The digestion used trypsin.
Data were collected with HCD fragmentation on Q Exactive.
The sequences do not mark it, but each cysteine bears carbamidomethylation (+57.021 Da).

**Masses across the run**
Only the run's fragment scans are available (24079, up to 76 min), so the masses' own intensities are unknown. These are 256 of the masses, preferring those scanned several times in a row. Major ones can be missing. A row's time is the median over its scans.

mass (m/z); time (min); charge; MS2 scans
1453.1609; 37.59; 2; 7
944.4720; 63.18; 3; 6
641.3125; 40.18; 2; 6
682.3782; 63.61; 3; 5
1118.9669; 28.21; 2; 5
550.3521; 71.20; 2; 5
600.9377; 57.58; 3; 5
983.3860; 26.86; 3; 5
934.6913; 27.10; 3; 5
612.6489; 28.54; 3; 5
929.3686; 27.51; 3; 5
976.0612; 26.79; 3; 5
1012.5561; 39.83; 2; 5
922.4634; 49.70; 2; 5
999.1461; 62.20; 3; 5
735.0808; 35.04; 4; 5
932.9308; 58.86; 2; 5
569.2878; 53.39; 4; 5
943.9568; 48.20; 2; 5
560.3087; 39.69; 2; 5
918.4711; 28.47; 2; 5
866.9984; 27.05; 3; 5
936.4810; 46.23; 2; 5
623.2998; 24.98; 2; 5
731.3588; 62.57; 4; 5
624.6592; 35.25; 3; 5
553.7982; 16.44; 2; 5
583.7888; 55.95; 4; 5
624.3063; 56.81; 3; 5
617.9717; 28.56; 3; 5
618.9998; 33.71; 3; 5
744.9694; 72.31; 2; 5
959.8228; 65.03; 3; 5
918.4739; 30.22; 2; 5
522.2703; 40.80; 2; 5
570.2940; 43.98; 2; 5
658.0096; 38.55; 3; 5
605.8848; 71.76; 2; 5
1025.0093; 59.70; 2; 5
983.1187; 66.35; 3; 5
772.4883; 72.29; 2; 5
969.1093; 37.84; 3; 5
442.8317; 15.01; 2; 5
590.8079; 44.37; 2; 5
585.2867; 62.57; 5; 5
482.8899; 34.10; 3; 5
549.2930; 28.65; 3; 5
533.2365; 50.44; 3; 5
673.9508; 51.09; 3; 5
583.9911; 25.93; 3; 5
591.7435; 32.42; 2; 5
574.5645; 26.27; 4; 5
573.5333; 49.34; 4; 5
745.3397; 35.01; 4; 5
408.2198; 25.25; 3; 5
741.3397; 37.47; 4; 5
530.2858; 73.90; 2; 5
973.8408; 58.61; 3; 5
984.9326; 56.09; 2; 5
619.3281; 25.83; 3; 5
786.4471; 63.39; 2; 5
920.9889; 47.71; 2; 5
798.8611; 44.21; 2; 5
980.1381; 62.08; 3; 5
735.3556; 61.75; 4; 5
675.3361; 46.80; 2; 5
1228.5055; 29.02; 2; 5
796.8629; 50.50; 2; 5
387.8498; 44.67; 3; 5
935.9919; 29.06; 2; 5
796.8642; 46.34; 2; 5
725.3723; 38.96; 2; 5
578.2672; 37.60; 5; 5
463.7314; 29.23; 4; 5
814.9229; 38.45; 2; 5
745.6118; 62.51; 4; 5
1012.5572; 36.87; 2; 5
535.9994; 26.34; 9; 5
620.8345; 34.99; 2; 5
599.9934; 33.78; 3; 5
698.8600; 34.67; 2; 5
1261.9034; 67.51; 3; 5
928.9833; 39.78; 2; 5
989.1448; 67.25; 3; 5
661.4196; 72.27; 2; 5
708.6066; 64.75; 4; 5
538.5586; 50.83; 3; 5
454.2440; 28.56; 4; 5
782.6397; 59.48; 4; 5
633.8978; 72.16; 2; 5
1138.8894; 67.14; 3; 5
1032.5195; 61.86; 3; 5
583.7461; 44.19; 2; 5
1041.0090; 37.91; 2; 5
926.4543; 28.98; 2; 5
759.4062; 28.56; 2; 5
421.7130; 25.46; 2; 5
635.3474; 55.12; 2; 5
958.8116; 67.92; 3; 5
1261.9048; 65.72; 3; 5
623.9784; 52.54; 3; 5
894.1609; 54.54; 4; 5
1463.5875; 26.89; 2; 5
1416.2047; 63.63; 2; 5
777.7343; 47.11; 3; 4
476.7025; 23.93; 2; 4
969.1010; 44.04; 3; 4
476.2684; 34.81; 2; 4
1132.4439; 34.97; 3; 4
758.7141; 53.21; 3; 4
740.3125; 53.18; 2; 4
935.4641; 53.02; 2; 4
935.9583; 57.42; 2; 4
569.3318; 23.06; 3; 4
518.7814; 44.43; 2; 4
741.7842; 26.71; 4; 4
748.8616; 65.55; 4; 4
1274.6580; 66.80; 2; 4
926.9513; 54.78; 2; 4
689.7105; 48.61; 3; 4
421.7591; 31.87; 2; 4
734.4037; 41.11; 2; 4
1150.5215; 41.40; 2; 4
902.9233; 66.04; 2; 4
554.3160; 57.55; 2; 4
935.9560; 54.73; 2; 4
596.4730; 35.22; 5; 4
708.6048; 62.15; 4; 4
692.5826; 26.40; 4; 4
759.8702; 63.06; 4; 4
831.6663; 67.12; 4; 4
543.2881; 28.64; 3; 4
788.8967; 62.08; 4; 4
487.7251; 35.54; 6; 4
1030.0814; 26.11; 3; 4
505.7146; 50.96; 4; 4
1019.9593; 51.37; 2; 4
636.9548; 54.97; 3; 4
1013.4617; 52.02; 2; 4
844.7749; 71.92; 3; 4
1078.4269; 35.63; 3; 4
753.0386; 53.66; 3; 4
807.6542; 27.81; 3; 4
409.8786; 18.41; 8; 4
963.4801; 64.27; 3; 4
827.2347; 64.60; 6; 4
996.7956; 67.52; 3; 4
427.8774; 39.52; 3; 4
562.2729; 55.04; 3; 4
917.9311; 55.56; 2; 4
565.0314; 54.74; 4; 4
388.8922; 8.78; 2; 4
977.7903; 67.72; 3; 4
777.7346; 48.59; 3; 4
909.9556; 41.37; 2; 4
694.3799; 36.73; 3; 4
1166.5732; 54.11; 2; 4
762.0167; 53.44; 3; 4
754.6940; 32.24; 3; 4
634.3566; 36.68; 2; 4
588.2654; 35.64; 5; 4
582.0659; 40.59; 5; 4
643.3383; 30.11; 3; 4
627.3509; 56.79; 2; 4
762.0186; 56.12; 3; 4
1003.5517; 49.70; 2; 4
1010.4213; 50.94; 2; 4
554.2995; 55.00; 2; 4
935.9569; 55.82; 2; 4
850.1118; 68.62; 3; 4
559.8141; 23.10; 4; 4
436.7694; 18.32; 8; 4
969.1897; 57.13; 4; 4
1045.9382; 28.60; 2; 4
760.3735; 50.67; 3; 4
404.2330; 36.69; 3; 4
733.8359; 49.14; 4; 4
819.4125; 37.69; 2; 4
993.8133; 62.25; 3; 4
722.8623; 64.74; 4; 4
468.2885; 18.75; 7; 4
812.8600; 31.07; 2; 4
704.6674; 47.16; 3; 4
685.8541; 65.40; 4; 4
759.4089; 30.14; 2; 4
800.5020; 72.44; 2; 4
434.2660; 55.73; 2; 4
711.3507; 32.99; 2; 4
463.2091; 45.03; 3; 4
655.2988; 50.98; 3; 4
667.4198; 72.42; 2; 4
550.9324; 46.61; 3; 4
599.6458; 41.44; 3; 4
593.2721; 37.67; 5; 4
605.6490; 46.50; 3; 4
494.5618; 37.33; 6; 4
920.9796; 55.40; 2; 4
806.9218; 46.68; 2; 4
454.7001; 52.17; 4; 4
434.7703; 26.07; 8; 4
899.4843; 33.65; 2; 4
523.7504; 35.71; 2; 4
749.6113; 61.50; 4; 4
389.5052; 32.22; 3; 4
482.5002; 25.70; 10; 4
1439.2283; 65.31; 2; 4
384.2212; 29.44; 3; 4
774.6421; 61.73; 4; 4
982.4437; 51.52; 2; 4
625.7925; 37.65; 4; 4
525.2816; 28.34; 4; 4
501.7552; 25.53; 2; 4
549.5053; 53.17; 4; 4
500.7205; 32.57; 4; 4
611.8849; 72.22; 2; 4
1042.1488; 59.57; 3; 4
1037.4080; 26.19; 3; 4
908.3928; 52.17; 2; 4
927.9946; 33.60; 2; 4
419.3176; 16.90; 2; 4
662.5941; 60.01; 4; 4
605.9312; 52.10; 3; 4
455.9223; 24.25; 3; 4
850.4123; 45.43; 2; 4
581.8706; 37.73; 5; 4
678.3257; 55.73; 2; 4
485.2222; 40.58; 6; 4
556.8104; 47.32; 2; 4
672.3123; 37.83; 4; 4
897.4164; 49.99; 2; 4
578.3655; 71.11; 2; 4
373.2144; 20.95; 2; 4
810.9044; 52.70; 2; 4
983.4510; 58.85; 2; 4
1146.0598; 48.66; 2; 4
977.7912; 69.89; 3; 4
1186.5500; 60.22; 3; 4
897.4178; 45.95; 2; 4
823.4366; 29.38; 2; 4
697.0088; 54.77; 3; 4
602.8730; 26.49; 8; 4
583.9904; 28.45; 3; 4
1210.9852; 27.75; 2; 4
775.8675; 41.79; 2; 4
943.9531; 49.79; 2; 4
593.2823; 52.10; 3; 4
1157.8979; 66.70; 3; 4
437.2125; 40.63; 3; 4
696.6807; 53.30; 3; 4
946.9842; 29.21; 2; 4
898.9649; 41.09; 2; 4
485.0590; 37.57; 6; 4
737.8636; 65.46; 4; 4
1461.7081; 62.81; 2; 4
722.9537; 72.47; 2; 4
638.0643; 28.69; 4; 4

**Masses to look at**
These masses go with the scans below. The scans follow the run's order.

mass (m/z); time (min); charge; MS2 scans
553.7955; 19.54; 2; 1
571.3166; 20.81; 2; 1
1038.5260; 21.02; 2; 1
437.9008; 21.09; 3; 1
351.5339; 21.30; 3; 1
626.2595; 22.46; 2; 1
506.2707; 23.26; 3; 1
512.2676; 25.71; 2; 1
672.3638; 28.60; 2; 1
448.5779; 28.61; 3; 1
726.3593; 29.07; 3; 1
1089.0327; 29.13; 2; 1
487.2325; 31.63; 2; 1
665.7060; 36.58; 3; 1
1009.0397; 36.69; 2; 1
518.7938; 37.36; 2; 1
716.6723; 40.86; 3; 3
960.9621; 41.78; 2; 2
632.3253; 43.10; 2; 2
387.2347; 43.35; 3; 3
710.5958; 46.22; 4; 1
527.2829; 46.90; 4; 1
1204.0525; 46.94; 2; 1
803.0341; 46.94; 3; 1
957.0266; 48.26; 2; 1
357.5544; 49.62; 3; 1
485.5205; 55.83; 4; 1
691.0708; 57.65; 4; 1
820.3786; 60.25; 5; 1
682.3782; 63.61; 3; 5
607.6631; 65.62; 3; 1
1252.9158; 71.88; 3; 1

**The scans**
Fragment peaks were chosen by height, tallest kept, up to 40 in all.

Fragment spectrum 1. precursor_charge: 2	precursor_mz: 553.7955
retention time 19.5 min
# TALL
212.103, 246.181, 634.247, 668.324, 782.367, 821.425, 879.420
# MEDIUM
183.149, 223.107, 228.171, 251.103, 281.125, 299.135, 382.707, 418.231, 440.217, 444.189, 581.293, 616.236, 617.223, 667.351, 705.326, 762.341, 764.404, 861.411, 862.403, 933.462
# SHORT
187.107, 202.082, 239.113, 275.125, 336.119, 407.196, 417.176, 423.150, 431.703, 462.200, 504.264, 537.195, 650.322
Candidate: VKPNSYGDVK
Est. probability: 99%
Lower-ranked matches: none
Peak assignments:
mz,ion
202.082,int. NS
212.103,int. PN
223.107,int. SY-CO
228.171,b2
246.181,y2
251.103,int. SY
281.125,int. PNS-H2O
299.135,int. PNS
336.119,int. YGD
418.231,y4
423.150,int. SYGD
431.703,y8-NH3^2+
440.217,y8^2+
462.200,int. PNSY
504.264,y9^2+
581.293,y5
634.247,int. PNSYGD
668.324,y6
782.367,y7
861.411,b8
879.420,y8

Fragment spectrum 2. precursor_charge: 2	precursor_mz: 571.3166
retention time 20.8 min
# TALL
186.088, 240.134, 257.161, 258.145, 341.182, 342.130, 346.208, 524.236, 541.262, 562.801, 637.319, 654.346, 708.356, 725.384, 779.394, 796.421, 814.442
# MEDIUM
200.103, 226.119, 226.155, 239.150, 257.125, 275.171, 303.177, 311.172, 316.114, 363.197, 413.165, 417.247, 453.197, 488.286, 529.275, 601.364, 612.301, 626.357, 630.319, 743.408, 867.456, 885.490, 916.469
Candidate: (+26.02)-KADEALAAAQK
Est. probability: 55%
Lower-ranked matches: anything else (confidence 45%)
Peak assignments:
mz,ion
200.103,int. AQ
226.155,b2
257.161,y2-H2O
258.145,y2-NH3
275.171,y2
316.114,int. ADE
341.182,b3
346.208,y3
363.197,b7^2+
417.247,y4
453.197,b4-NH3
488.286,y5
524.236,b5-NH3
541.262,b5
562.801,precursor-NH3^2+
601.364,y6
637.319,b6-NH3
654.346,b6
708.356,b7-NH3
725.384,b7
779.394,b8-NH3
796.421,b8
867.456,b9
916.469,y9

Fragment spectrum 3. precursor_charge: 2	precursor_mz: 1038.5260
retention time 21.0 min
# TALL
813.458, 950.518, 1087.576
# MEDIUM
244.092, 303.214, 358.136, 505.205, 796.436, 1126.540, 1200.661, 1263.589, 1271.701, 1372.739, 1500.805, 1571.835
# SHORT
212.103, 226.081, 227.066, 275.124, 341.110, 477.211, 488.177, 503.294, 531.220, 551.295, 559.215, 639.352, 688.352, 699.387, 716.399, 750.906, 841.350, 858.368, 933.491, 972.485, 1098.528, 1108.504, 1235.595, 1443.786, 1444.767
Candidate: DQNFAGATAIHHPNVAEKR
Est. probability: 99%
Lower-ranked matches: none
Peak assignments:
mz,ion
212.103,int. PN
226.081,b2-H2O
227.066,b2-NH3
244.092,b2
275.124,int. HH
303.214,y2
341.110,b3-NH3
358.136,b3
477.211,a4
488.177,b4-NH3
503.294,y4
505.205,b4
559.215,b5-NH3
716.399,y6
750.906,y14^2+
796.436,y7-NH3
813.458,y7
858.368,b9-H2O
933.491,y8-NH3
950.518,y8
1087.576,y9
1200.661,y10
1235.595,a12
1263.589,b12
1271.701,y11
1372.739,y12
1443.786,y13
1500.805,y14
1571.835,y15

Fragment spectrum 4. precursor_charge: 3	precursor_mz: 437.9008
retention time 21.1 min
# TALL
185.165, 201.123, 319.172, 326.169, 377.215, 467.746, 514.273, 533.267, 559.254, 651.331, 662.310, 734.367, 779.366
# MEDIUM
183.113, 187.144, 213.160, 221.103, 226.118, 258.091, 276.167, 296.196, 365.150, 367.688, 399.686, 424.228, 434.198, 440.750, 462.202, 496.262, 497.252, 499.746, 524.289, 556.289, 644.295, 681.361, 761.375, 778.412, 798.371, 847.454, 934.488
Candidate: SLLSLM(+15.99)HHTTR
Est. probability: 99%
Lower-ranked matches: none
Peak assignments:
mz,ion
183.113,b2-H2O
201.123,b2
276.167,y2
296.196,b3-H2O
326.169,y5^2+
367.688,y6-CH4SO^2+
377.215,y3
399.686,y6^2+
467.746,y8-CH4SO^2+
496.262,y4-H2O
499.746,y8^2+
514.273,y4
524.289,y9-CH4SO^2+
556.289,y9^2+
651.331,y5
734.367,y6-CH4SO
798.371,y6
847.454,y7-CH4SO
934.488,y8-CH4SO
Apparently also in the isolation window: LVEVDSGR/2 at m/z 437.74, with b2 213.160, y3 319.172, y4 434.198, y5 533.267, y6 662.310, y7 761.375

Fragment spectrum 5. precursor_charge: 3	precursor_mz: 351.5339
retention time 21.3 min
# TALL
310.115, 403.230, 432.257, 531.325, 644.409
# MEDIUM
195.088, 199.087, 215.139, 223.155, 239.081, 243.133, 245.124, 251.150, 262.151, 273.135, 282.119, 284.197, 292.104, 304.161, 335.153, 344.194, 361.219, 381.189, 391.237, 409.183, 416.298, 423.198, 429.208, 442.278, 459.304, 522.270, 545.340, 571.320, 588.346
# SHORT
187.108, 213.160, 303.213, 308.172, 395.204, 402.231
Candidate: VDGHLVAVSR
Est. probability: 99%
Lower-ranked matches: none
Peak assignments:
mz,ion
187.108,a2
195.088,int. GH
213.160,int. LV
223.155,int. HL-CO
245.124,y2-NH3
251.150,int. HL
262.151,y2
284.197,int. LVA
308.172,int. GHL
310.115,int. DGH
344.194,y3-NH3
361.219,y3
381.189,a4
391.237,y7^2+
409.183,b4
423.198,int. DGHL
432.257,y4
522.270,b5
531.325,y5
644.409,y6

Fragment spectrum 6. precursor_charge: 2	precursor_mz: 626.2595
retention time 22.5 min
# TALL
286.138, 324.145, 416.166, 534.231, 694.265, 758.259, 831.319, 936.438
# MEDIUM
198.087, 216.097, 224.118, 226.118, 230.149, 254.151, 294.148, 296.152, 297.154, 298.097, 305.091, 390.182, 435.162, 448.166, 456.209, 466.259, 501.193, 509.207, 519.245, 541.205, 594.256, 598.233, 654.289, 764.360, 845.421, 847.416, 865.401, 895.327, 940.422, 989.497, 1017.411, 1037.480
Candidate: GIWHCGSCM(+15.99)K
Est. probability: 99%
Lower-ranked matches: none
Peak assignments:
mz,ion
230.149,y2-CH4SO
294.148,y2
390.182,y3-CH4SO
416.166,y7-CH4SO^2+
448.166,y7^2+
534.231,y5-CH4SO
541.205,y4
594.256,precursor-CH4SO^2+
598.233,y5
654.289,b5
694.265,y6-CH4SO
758.259,y6
831.319,y7-CH4SO
895.327,y7
1017.411,y8-CH4SO

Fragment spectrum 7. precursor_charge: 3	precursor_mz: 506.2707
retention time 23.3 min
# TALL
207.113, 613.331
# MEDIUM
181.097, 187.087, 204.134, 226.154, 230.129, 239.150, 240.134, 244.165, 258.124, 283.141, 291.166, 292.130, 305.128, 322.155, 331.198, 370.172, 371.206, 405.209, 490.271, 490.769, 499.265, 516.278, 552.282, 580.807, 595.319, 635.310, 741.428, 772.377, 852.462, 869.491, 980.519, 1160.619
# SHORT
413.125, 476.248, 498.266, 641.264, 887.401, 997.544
Candidate: VAWYQQKPGQSPK
Est. probability: 99%
Lower-ranked matches: none
Peak assignments:
mz,ion
226.154,y2-H2O
230.129,y4^2+
244.165,y2
258.124,int. AW
283.141,int. PGQ
292.130,int. YQ
331.198,y3
370.172,int. PGQS
490.271,y9-H2O^2+
490.769,y9-NH3^2+
498.266,y5-H2O
516.278,y5
580.807,y10^2+
595.319,y6-H2O
613.331,y6
741.428,y7
852.462,y8-NH3
869.491,y8
980.519,y9-NH3
997.544,y9
1160.619,y10

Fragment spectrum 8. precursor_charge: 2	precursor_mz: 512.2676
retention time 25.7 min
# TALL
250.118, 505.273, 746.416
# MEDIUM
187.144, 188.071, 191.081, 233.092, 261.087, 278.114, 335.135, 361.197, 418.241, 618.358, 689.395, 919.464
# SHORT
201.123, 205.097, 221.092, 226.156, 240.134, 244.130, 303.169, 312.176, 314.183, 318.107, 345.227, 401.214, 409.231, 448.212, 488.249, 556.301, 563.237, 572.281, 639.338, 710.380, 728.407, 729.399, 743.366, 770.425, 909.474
Candidate: NYGALSSGVR
Est. probability: 99%
Lower-ranked matches: none
Peak assignments:
mz,ion
201.123,int. LS
221.092,int. YG
244.130,int. SGV
250.118,a2
261.087,b2-NH3
278.114,b2
314.183,y3-NH3
318.107,b3-NH3
335.135,b3
401.214,y4-NH3
418.241,y4
488.249,y5-NH3
505.273,y5
618.358,y6
689.395,y7
728.407,y8-H2O
746.416,y8
909.474,y9

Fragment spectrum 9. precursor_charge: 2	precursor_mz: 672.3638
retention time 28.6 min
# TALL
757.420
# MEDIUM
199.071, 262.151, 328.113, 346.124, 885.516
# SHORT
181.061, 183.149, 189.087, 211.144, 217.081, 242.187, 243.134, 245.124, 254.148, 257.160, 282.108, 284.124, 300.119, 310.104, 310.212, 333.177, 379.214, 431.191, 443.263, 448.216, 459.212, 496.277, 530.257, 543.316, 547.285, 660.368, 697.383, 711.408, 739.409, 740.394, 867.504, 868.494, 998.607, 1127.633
Candidate: ESELKPLVGESR
Est. probability: 99%
Lower-ranked matches: none
Peak assignments:
mz,ion
183.149,int. PL-CO
189.087,a2
199.071,b2-H2O
211.144,int. PL
217.081,b2
242.187,int. LK
243.134,int. EL
245.124,y2-NH3
262.151,y2
310.212,int. PLV
328.113,b3-H2O
346.124,b3
379.214,y7^2+
431.191,y4-NH3
443.263,y8^2+
448.216,y4
459.212,b4
496.277,int. PLVGE
530.257,y5-NH3
547.285,y5
660.368,y6
739.409,y7-H2O
740.394,y7-NH3
757.420,y7
867.504,y8-H2O
868.494,y8-NH3
885.516,y8
998.607,y9
1127.633,y10

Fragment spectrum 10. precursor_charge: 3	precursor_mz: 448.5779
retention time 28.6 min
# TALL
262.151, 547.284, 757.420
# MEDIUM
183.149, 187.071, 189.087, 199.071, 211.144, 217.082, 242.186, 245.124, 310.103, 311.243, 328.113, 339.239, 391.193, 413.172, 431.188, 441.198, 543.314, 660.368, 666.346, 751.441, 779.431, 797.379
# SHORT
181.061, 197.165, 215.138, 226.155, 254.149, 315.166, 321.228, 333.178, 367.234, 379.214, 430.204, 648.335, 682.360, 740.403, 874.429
The same neutral mass as scan 9, at another charge and at about the same time. Shared peaks include that scan's b2, y2, y5, y6, y7 and y7^2+.
Candidate: ESELKPLVGESR
Est. probability: 99%
Lower-ranked matches: none
Peak assignments:
mz,ion
183.149,int. PL-CO
187.071,int. GE
189.087,a2
199.071,b2-H2O
211.144,int. PL
217.082,b2
226.155,int. KP
242.186,int. LK
245.124,y2-NH3
262.151,y2
328.113,b3-H2O
339.239,int. LKP
367.234,int. PLVG
379.214,y7^2+
391.193,y3
430.204,y4-H2O
431.188,y4-NH3
441.198,b4-H2O
547.284,y5
660.368,y6
666.346,b6-H2O
757.420,y7
779.431,b7-H2O

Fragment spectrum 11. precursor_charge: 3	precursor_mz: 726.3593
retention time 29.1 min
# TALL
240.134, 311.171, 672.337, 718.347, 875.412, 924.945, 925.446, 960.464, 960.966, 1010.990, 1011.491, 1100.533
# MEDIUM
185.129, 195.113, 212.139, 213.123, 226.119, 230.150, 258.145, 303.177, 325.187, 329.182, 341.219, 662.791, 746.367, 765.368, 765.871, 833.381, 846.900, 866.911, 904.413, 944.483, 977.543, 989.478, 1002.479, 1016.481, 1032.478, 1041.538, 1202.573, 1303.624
Candidate: (+43.01)-ITAVGYGESRPVADNATEAGR
Est. probability: 85%
Lower-ranked matches: anything else (confidence 15%)
Peak assignments:
mz,ion
230.150,a2
240.134,b2-H2O
258.145,b2
303.177,y3
311.171,b3-H2O
329.182,b3
672.337,y13^2+
718.347,y7
765.368,y15^2+
765.871,y15^2+ iso1
833.381,y8
846.900,y16^2+
875.412,y17^2+
904.413,y9
924.945,y18^2+
925.446,y18^2+ iso1
960.464,y19^2+
960.966,y19^2+ iso1
1002.479,y20-NH3^2+
1010.990,y20^2+
1011.491,y20^2+ iso1
1100.533,y11

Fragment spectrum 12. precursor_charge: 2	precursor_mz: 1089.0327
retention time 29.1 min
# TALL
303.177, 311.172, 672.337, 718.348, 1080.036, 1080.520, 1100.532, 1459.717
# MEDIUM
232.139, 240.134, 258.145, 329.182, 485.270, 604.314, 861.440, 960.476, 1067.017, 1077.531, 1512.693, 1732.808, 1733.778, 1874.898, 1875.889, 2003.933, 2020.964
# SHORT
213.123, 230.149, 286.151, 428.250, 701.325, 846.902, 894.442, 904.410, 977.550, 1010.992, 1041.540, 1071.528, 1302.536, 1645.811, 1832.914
The same neutral mass as scan 11, in a different charge state and at about the same time. Recurring here: that scan's b3, y3, y7, y9, y11, y13^2+, y16^2+ and y20^2+.
Candidate: (+43.01)-ITAVGYGESRPVADNATEAGR
Est. probability: 90%
Lower-ranked matches: none
Peak assignments:
mz,ion
230.149,a2
232.139,y2
240.134,b2-H2O
258.145,b2
286.151,y3-NH3
303.177,y3
311.172,b3-H2O
329.182,b3
428.250,b4
485.270,b5
672.337,y13^2+
701.325,y7-NH3
718.348,y7
846.902,y16^2+
904.410,y9
1010.992,y20^2+
1077.531,b10
1080.036,precursor-H2O^2+
1080.520,precursor-NH3^2+
1100.532,y11
1459.717,b14
1512.693,y15-NH3
1874.898,b18
1875.889,b18 iso1
2003.933,y20-NH3
2020.964,y20

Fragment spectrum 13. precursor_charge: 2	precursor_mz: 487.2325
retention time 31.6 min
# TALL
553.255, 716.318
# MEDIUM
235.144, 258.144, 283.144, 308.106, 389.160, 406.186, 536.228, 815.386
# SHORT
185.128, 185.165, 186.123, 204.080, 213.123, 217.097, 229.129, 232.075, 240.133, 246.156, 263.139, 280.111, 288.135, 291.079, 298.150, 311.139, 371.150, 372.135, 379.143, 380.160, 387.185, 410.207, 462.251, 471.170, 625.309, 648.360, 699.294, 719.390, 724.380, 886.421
Candidate: SAVYFCAR
Est. probability: 99%
Lower-ranked matches: none
Peak assignments:
mz,ion
204.080,int. CA-CO
229.129,y2-NH3
232.075,int. CA
235.144,int. VY-CO
240.133,b3-H2O
246.156,y2
258.144,b3
263.139,int. VY
280.111,int. FC-CO
283.144,int. YF-CO
308.106,int. FC
311.139,int. YF
379.143,int. FCA
389.160,y3-NH3
406.186,y3
410.207,int. VYF
471.170,int. YFC
536.228,y4-NH3
553.255,y4
699.294,y5-NH3
716.318,y5
815.386,y6
886.421,y7

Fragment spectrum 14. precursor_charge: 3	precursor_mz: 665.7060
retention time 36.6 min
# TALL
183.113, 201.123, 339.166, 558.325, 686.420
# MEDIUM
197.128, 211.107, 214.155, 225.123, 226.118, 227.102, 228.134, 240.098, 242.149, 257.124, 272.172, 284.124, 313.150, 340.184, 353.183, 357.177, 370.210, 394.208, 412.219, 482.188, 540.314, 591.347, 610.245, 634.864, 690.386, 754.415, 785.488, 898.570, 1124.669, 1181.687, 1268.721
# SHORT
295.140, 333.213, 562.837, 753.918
Candidate: EVQLQQSGPELVKPGASVK via the M+1 peak
Est. probability: 85%
Lower-ranked matches: anything else (confidence 15%)
Peak assignments:
mz,ion
201.123,a2
211.107,b2-H2O
214.155,int. QL-CO
226.118,int. PGA
227.102,int. PE
228.134,int. VQ
242.149,int. QL
257.124,int. QQ
284.124,int. GPE
313.150,int. PGAS
333.213,y3
339.166,b3-H2O
340.184,int. PEL
357.177,b3
370.210,int. QLQ
412.219,int. PGASV
540.314,y6-H2O
558.325,y6
562.837,y11^2+
591.347,y12^2+
634.864,y13^2+
686.420,y7
690.386,y14-NH3^2+
753.918,y15-H2O^2+
754.415,y15-NH3^2+
785.488,y8
898.570,y9
1124.669,y11
1181.687,y12
1268.721,y13

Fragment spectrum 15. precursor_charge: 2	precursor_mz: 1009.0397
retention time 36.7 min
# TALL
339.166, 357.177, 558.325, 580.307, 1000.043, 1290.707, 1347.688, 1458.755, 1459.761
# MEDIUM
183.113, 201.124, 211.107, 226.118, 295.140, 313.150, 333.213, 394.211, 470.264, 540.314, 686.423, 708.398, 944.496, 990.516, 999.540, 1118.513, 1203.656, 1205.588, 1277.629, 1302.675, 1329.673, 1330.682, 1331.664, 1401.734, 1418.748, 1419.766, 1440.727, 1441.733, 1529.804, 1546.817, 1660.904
Candidate: EVQLQESGPELVKPGASVK with a sodium ion in place of a proton (+21.982 Da); the site is not settled
Est. probability: 90%
Lower-ranked matches: none
Peak assignments:
mz,ion
201.124,a2
211.107,b2-H2O
226.118,int. PGA
313.150,int. PGAS
333.213,y3
339.166,b3-H2O
357.177,b3
470.264,b4
540.314,y6-H2O
558.325,y6
580.307,b5-H2O
686.423,y7
944.496,y18^2+
1000.043,precursor-H2O^2+
1203.656,y12
1290.707,y13
1331.664,b12
1401.734,y14-H2O
1419.766,y14
1441.733,b13-H2O
1459.761,b13
1529.804,y15-H2O
1660.904,y16

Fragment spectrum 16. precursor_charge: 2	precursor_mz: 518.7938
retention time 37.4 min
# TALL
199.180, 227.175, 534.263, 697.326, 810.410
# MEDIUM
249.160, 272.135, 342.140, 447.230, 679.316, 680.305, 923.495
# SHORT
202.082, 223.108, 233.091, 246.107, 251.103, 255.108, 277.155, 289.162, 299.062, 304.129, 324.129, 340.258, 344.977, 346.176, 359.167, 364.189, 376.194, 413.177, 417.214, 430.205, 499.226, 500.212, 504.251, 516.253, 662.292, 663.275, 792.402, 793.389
Candidate: LLIYSASNR
Est. probability: 99%
Lower-ranked matches: none
Peak assignments:
mz,ion
199.180,a2
202.082,int. SN
223.108,int. YS-CO
227.175,b2
233.091,int. YS-H2O
246.107,int. SAS
249.160,int. IY-CO
251.103,int. YS
272.135,y2-NH3
277.155,int. IY
289.162,y2
340.258,b3
346.176,int. IYS-H2O
359.167,y3-NH3
364.189,int. IYS
376.194,y3
430.205,y4-NH3
447.230,y4
516.253,y5-H2O
534.263,y5
679.316,y6-H2O
680.305,y6-NH3
697.326,y6
792.402,y7-H2O
793.389,y7-NH3
810.410,y7
923.495,y8

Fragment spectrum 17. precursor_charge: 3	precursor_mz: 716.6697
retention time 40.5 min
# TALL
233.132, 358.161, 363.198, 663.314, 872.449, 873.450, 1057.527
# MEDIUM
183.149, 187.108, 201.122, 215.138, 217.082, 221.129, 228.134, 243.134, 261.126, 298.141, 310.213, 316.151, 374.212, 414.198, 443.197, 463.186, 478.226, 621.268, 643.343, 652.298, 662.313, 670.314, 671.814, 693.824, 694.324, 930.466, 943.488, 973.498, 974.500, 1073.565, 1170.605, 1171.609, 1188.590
Candidate: no confident match
Several fragments fit a peptide of similar m/z: IEDVTPIPSDSTR/2 at m/z 715.36, with b2 243.134, b3 358.161, y3 363.198, y4 478.226, y6 662.313, y8 872.449, y9 973.498

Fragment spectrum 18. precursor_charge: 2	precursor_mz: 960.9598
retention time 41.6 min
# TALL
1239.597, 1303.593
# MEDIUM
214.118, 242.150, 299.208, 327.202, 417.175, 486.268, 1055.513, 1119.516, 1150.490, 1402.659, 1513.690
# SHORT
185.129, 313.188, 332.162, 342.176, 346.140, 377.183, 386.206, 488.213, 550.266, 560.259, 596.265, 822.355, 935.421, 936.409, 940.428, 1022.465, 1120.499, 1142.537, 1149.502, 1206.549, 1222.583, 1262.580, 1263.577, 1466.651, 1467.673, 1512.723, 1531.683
Candidate: AAALQYPSPSAAQDM(+15.99)VER
Est. probability: 99%
Lower-ranked matches: none
Peak assignments:
mz,ion
185.129,int. AL
214.118,b3
242.150,int. LQ
299.208,a4
313.188,int. ALQ
327.202,b4
386.206,y3-NH3
486.268,y4-CH4SO
550.266,y4
560.259,y10^2+
935.421,y8
1022.465,y9
1055.513,y10-CH4SO
1119.516,y10
1142.537,y11-CH4SO
1206.549,y11
1239.597,b13-NH3
1303.593,y12
1402.659,y13-CH4SO
1466.651,y13

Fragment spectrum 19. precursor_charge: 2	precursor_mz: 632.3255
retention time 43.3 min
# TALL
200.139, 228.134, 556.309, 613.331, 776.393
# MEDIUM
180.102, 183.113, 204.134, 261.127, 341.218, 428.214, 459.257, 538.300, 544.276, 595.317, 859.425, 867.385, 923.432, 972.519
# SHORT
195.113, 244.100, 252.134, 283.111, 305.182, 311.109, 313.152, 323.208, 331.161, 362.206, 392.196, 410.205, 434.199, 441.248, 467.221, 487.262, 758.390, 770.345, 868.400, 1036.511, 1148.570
Candidate: NILM(+15.99)YGPPGTGK
Est. probability: 99%
Lower-ranked matches: none
Peak assignments:
mz,ion
195.113,int. PP
200.139,a2
204.134,y2
228.134,b2
252.134,int. GPP
261.127,int. LM(+15.99)
305.182,y3
313.152,int. PGTG
323.208,b3-H2O
341.218,b3
362.206,y4
410.205,int. PPGTG
441.248,y5-H2O
459.257,y5
538.300,y6-H2O
556.309,y6
595.317,y7-H2O
613.331,y7
758.390,y8-H2O
776.393,y8
859.425,y9-CH4SO
923.432,y9
972.519,y10-CH4SO
1036.511,y10

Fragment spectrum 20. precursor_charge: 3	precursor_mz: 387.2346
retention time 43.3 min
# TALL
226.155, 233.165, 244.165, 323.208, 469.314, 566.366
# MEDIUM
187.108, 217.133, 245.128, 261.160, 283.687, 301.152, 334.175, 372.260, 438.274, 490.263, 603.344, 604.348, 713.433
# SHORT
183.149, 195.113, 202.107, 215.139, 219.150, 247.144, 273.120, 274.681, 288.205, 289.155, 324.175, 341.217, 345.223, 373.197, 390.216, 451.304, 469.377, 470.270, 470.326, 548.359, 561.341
Candidate: SVFIFPPKPK
Est. probability: 90%
Lower-ranked matches: SVFLFPPKPK (confidence 10%)
Peak assignments (best match):
mz,ion
187.108,b2
226.155,y2-H2O
244.165,y2
283.687,y5^2+
323.208,int. PPK
334.175,b3
372.260,y3
451.304,y4-H2O
469.314,y4
566.366,y5
713.433,y6

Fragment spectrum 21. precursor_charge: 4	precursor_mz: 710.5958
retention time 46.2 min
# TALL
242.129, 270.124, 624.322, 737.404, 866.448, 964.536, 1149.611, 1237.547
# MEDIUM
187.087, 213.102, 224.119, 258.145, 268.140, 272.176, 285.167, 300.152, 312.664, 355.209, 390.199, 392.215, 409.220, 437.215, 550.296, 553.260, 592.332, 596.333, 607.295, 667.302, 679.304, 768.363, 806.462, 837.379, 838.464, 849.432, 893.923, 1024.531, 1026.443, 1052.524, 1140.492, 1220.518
Candidate: (-17.03)-QRPGQGLEWIGM(+15.99)IHPNSGNTNYNEK
Est. probability: 90%
Lower-ranked matches: none
Peak assignments:
mz,ion
187.087,y3-NH3^2+
258.145,y2-H2O
268.140,b2
390.199,y3
553.260,y4
607.295,b6
667.302,y5
679.304,y12-NH3^2+
768.363,y6
837.379,y15-H2O^2+
849.432,b8
893.923,y16-H2O^2+
1026.443,y9
1140.492,y10
1220.518,y11-NH3
1237.547,y11

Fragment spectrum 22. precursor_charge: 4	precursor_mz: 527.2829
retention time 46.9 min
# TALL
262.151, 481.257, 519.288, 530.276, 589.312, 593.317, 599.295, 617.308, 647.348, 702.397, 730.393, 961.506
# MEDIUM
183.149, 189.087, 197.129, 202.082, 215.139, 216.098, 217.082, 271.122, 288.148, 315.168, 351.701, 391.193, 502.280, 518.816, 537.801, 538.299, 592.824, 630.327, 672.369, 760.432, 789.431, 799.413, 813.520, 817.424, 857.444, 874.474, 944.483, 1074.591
Candidate: MRIESLSSQLSNLQKESR
Est. probability: 99%
Lower-ranked matches: none
Peak assignments:
mz,ion
189.087,int. ES-CO
202.082,int. SN
216.098,int. SQ
217.082,int. ES
262.151,y2
271.122,b2-NH3
288.148,b2
315.168,int. LSN
391.193,y3
481.257,y8^2+
502.280,a4
519.288,y4
530.276,b4
537.801,y9^2+
538.299,y9^2+ iso1
589.312,a5
592.824,y10-H2O^2+
593.317,y10-NH3^2+
599.295,b5-H2O
617.308,b5
630.327,y5-NH3
647.348,y5
702.397,a6
730.393,b6
760.432,y6
789.431,a7
799.413,b7-H2O
817.424,b7
857.444,y7-NH3
874.474,y7
944.483,y8-NH3
961.506,y8
1074.591,y9

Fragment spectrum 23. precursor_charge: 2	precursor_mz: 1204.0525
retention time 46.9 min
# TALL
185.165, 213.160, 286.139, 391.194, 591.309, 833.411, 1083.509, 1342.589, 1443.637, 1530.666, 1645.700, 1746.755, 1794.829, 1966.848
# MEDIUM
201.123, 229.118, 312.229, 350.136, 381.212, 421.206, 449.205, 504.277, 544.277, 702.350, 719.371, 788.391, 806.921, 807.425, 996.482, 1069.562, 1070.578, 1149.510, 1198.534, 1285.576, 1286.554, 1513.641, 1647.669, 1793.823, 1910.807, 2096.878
Candidate: VIVEGYTDSTGSDSYNQSLSER
Est. probability: 99%
Lower-ranked matches: none
Peak assignments:
mz,ion
185.165,a2
201.123,int. SL
213.160,b2
229.118,int. VE
286.139,int. VEG
312.229,b3
350.136,int. EGY
391.194,y3
449.205,int. VEGY
504.277,y4
591.309,y5
702.350,y6-NH3
719.371,y6
833.411,y7
996.482,y8
1083.509,y9
1198.534,y10
1285.576,y11
1342.589,y12
1443.637,y13
1513.641,y14-NH3
1530.666,y14
1645.700,y15
1746.755,y16
1966.848,y18

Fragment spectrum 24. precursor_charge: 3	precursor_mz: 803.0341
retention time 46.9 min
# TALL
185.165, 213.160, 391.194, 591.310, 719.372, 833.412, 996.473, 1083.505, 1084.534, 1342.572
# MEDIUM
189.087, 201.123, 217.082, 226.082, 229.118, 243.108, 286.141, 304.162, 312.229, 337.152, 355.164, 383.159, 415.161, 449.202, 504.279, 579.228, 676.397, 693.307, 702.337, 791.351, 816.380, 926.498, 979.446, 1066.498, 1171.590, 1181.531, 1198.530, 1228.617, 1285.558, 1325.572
The same neutral mass as scan 23, at another charge and at about the same time. The peaks in common include scan 23's y4, y5, y6, y7, y8, y9, y10 and y11.
Candidate: VIVEGYTDSTGSDSYNQSLSER
Est. probability: 99%
Lower-ranked matches: none
Peak assignments:
mz,ion
185.165,a2
189.087,int. ST
201.123,int. SL
213.160,b2
217.082,int. TD
229.118,int. VE
243.108,int. NQ
286.141,int. VEG
304.162,y2
312.229,b3
391.194,y3
449.202,int. VEGY
504.279,y4
591.310,y5
702.337,y6-NH3
719.372,y6
816.380,y7-NH3
833.412,y7
979.446,y8-NH3
996.473,y8
1083.505,y9
1198.530,y10
1285.558,y11
1325.572,y12-NH3

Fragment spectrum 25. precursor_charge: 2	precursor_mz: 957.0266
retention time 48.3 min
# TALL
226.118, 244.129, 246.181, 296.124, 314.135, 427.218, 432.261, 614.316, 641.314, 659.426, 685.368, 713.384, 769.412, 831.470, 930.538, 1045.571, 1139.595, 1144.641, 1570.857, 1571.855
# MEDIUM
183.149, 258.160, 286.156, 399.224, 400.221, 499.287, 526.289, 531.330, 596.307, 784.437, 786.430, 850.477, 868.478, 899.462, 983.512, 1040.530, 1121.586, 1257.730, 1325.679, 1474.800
Candidate: VDKPSEIVDVGDKVWVK
Est. probability: 99%
Lower-ranked matches: none
Peak assignments:
mz,ion
244.129,int. DK
246.181,y2
258.160,int. VW-CO
286.156,int. VW
296.124,int. PSE-H2O
314.135,int. PSE
400.221,int. VGDK
427.218,int. PSEI
432.261,y3
526.289,int. PSEIV
531.330,y4
641.314,int. PSEIVD
659.426,y5
685.368,y12-NH3^2+
769.412,b7
831.470,y7
850.477,b8-H2O
868.478,b8
930.538,y8
983.512,b9
1045.571,y9
1121.586,b11-H2O
1139.595,b11
1144.641,y10
1257.730,y11
1570.857,y14
1571.855,y14 iso1

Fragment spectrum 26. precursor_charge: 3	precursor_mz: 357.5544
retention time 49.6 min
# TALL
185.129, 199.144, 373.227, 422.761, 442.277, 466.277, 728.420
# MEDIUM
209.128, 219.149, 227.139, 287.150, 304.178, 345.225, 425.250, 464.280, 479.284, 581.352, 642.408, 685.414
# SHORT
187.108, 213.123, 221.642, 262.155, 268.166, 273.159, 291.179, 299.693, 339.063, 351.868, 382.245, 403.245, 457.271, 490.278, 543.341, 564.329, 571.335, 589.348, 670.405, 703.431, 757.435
Candidate: (+26.02)-ISVFRPGLR
Est. probability: 90%
Lower-ranked matches: none
Peak assignments:
mz,ion
187.108,int. SV
199.144,a2
209.128,b2-H2O
221.642,y4^2+
227.139,b2
268.166,int. PGL
291.179,y5-NH3^2+
299.693,y5^2+
304.178,int. FR
345.225,y3
373.227,y6^2+
403.245,int. VFR
422.761,y7^2+
425.250,y4-NH3
442.277,y4
457.271,y8-H2O^2+
466.277,y8^2+
490.278,int. SVFR
581.352,y5-NH3
728.420,y6-NH3

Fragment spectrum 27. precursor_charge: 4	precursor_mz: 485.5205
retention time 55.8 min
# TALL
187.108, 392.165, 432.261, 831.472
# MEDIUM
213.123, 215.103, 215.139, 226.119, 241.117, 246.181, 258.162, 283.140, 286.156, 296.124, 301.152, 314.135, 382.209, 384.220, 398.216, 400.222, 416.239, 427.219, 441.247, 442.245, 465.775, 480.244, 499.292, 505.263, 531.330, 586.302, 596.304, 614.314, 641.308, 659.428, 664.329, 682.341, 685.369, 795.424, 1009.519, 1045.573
Relative to scan 25, this peptide measures about 26.01 Da heavier. The peaks in common include scan 25's y2, y3, y4, y5, y7 and y9. Shifted by that mass: that scan's b7 to 795.424, b9 to 1009.519.
Candidate: (+26.02)-VDKPSEIVDVGDKVWVK
Est. probability: 70%
Lower-ranked matches: anything else (confidence 30%)
Peak assignments:
mz,ion
187.108,int. VD-CO
213.123,a2
215.103,int. VD
241.117,b2
246.181,y2
258.162,int. VW-CO
286.156,int. VW
296.124,int. PSE-H2O
301.152,int. GDK
314.135,int. PSE
398.216,b7^2+
400.222,int. VGDK
416.239,y7^2+
427.219,int. PSEI
432.261,y3
465.775,y8^2+
505.263,b9^2+
531.330,y4
659.428,y5
664.329,b6-H2O
682.341,b6
685.369,y12-NH3^2+
795.424,b7
831.472,y7
1009.519,b9
1045.573,y9

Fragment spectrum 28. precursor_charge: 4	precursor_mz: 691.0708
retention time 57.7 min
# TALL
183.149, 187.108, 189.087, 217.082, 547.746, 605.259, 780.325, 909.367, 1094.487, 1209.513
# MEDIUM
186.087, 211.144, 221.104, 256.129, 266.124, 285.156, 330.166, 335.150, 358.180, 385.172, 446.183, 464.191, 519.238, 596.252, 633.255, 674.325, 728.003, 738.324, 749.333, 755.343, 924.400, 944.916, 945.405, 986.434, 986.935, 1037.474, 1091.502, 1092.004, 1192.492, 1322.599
Candidate: not identified

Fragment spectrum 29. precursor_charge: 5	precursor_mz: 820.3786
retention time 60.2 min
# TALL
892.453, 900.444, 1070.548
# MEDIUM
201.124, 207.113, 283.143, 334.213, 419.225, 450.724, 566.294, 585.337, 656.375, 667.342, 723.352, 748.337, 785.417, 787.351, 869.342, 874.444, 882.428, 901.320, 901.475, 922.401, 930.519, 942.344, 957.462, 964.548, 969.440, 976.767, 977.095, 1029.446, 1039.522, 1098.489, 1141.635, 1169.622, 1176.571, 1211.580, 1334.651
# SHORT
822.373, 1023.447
Candidate: SGSDYSLTISSLESEDFVDYYCLQYASSPYTFGGGTK via the M+3 peak
Est. probability: 55%
Lower-ranked matches: anything else (confidence 45%)
Peak assignments:
mz,ion
419.225,y5
566.294,y6
667.342,y7
1023.447,y18-NH3^2+
1098.489,b11
1211.580,b12

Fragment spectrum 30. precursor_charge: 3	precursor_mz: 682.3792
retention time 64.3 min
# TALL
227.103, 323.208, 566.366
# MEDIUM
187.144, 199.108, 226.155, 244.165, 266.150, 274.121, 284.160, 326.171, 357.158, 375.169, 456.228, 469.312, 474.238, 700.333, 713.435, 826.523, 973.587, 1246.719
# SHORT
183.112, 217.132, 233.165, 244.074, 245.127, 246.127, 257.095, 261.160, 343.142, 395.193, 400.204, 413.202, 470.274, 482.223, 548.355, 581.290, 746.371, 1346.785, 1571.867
Against scan 20, this peptide measures about 885.43 Da heavier. Shared peaks include scan 20's y2, y4, y5 and y6.
Candidate: ICTVPEVSSVFIFPPKPK
Est. probability: 99%
Lower-ranked matches: none
Peak assignments:
mz,ion
199.108,int. PE-CO
217.132,int. FP-CO
226.155,y2-H2O
227.103,int. PE
233.165,int. FI-CO
244.165,y2
245.127,int. FP
246.127,a2
261.160,int. FI
274.121,b2
323.208,int. PPK
326.171,int. VPE
357.158,b3-H2O
375.169,b3
413.202,int. PEVS
456.228,b4-H2O
469.312,y4
470.274,int. FPPK
474.238,b4
566.366,y5
700.333,b6
713.435,y6
826.523,y7
973.587,y8
1246.719,y11

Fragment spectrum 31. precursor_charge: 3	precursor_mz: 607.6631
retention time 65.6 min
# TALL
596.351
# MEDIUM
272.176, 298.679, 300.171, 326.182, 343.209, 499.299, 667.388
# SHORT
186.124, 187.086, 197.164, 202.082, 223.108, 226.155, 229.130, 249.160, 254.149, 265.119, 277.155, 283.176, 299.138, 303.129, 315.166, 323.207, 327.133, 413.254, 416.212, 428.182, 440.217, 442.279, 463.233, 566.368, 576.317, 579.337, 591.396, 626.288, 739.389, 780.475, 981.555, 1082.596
Candidate: LWIYYTSNLAPGVPAR
Est. probability: 99%
Lower-ranked matches: none
Peak assignments:
mz,ion
202.082,int. SN
229.130,y2-NH3
249.160,int. IY-CO
254.149,int. PGV
265.119,int. YT
272.176,a2
277.155,int. IY
298.679,y6^2+
299.138,int. YY-CO
300.171,b2
303.129,int. TSN
315.166,int. SNL
326.182,y3-NH3
327.133,int. YY
343.209,y3
413.254,b3
416.212,int. TSNL
428.182,int. YYT
440.217,int. IYY
442.279,y4
463.233,int. WIY
499.299,y5
576.317,b4
596.351,y6
667.388,y7
739.389,b5
780.475,y8
981.555,y10
1082.596,y11

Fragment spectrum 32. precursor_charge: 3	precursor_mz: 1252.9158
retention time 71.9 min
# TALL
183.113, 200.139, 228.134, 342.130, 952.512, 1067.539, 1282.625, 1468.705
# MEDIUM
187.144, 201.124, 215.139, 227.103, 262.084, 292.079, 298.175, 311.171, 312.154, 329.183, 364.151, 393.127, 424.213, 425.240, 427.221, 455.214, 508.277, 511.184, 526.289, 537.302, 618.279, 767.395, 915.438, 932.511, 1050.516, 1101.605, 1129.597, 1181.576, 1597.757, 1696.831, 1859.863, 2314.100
Candidate: QVTLTCMVTDFM(+15.99)PEDIYVEWTNN(+0.98)GKTELNYK
Est. probability: 65%
Lower-ranked matches: QVTLTCM(+15.99)VTDFMPEDIYVEWTNN(+0.98)GKTELNYK (confidence 25%)
Peak assignments (best match):
mz,ion
183.113,int. VT-H2O
187.144,int. TL-CO
200.139,a2
201.124,int. VT
215.139,int. TL
227.103,int. PE
228.134,b2
262.084,int. TC
292.079,int. CM
311.171,b3-H2O
312.154,b3-NH3
329.183,b3
342.130,int. PED
364.151,int. TDF
393.127,int. TCM
424.213,y3
425.240,b4-NH3
455.214,int. PEDI
511.184,int. TDFM(+15.99)
526.289,b5-NH3
537.302,y4
618.279,int. PEDIY
767.395,y6
915.438,b8-H2O
952.512,y8
1050.516,y9-NH3
1067.539,y9
1181.576,y10
1282.625,y11
1468.705,y12
1597.757,y13
1696.831,y14
1859.863,y15
2314.100,y19

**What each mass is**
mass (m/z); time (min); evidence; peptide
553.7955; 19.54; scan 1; VKPNSYGDVK
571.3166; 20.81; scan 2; (+26.02)-KADEALAAAQK (uncertain)
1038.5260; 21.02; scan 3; DQNFAGATAIHHPNVAEKR
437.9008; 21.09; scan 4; SLLSLM(+15.99)HHTTR
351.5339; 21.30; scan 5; VDGHLVAVSR
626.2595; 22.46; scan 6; GIWHCGSCM(+15.99)K
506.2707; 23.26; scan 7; VAWYQQKPGQSPK
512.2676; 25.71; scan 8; NYGALSSGVR
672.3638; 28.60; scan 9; ESELKPLVGESR
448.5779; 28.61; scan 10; ESELKPLVGESR
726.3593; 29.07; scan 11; (+43.01)-ITAVGYGESRPVADNATEAGR
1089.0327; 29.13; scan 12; (+43.01)-ITAVGYGESRPVADNATEAGR
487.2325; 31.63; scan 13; SAVYFCAR
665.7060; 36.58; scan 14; EVQLQQSGPELVKPGASVK via the M+1 peak
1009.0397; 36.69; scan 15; EVQLQESGPELVKPGASVK with a sodium ion in place of a proton (+21.982 Da) (unlocalised)
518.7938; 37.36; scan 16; LLIYSASNR
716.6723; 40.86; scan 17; unassigned
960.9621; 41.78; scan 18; AAALQYPSPSAAQDM(+15.99)VER
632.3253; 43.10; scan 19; NILM(+15.99)YGPPGTGK
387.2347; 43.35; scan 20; SVFIFPPKPK
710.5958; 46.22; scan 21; (-17.03)-QRPGQGLEWIGM(+15.99)IHPNSGNTNYNEK
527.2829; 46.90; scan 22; MRIESLSSQLSNLQKESR
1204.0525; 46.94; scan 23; VIVEGYTDSTGSDSYNQSLSER
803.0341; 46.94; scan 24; VIVEGYTDSTGSDSYNQSLSER
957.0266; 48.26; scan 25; VDKPSEIVDVGDKVWVK
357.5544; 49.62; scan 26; (+26.02)-ISVFRPGLR
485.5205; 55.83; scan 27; (+26.02)-VDKPSEIVDVGDKVWVK (uncertain)
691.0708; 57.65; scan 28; unassigned
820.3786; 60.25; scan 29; SGSDYSLTISSLESEDFVDYYCLQYASSPYTFGGGTK via the M+3 peak (uncertain)
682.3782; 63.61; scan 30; ICTVPEVSSVFIFPPKPK
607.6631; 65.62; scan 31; LWIYYTSNLAPGVPAR
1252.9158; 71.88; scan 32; QVTLTCMVTDFM(+15.99)PEDIYVEWTNN(+0.98)GKTELNYK (site uncertain)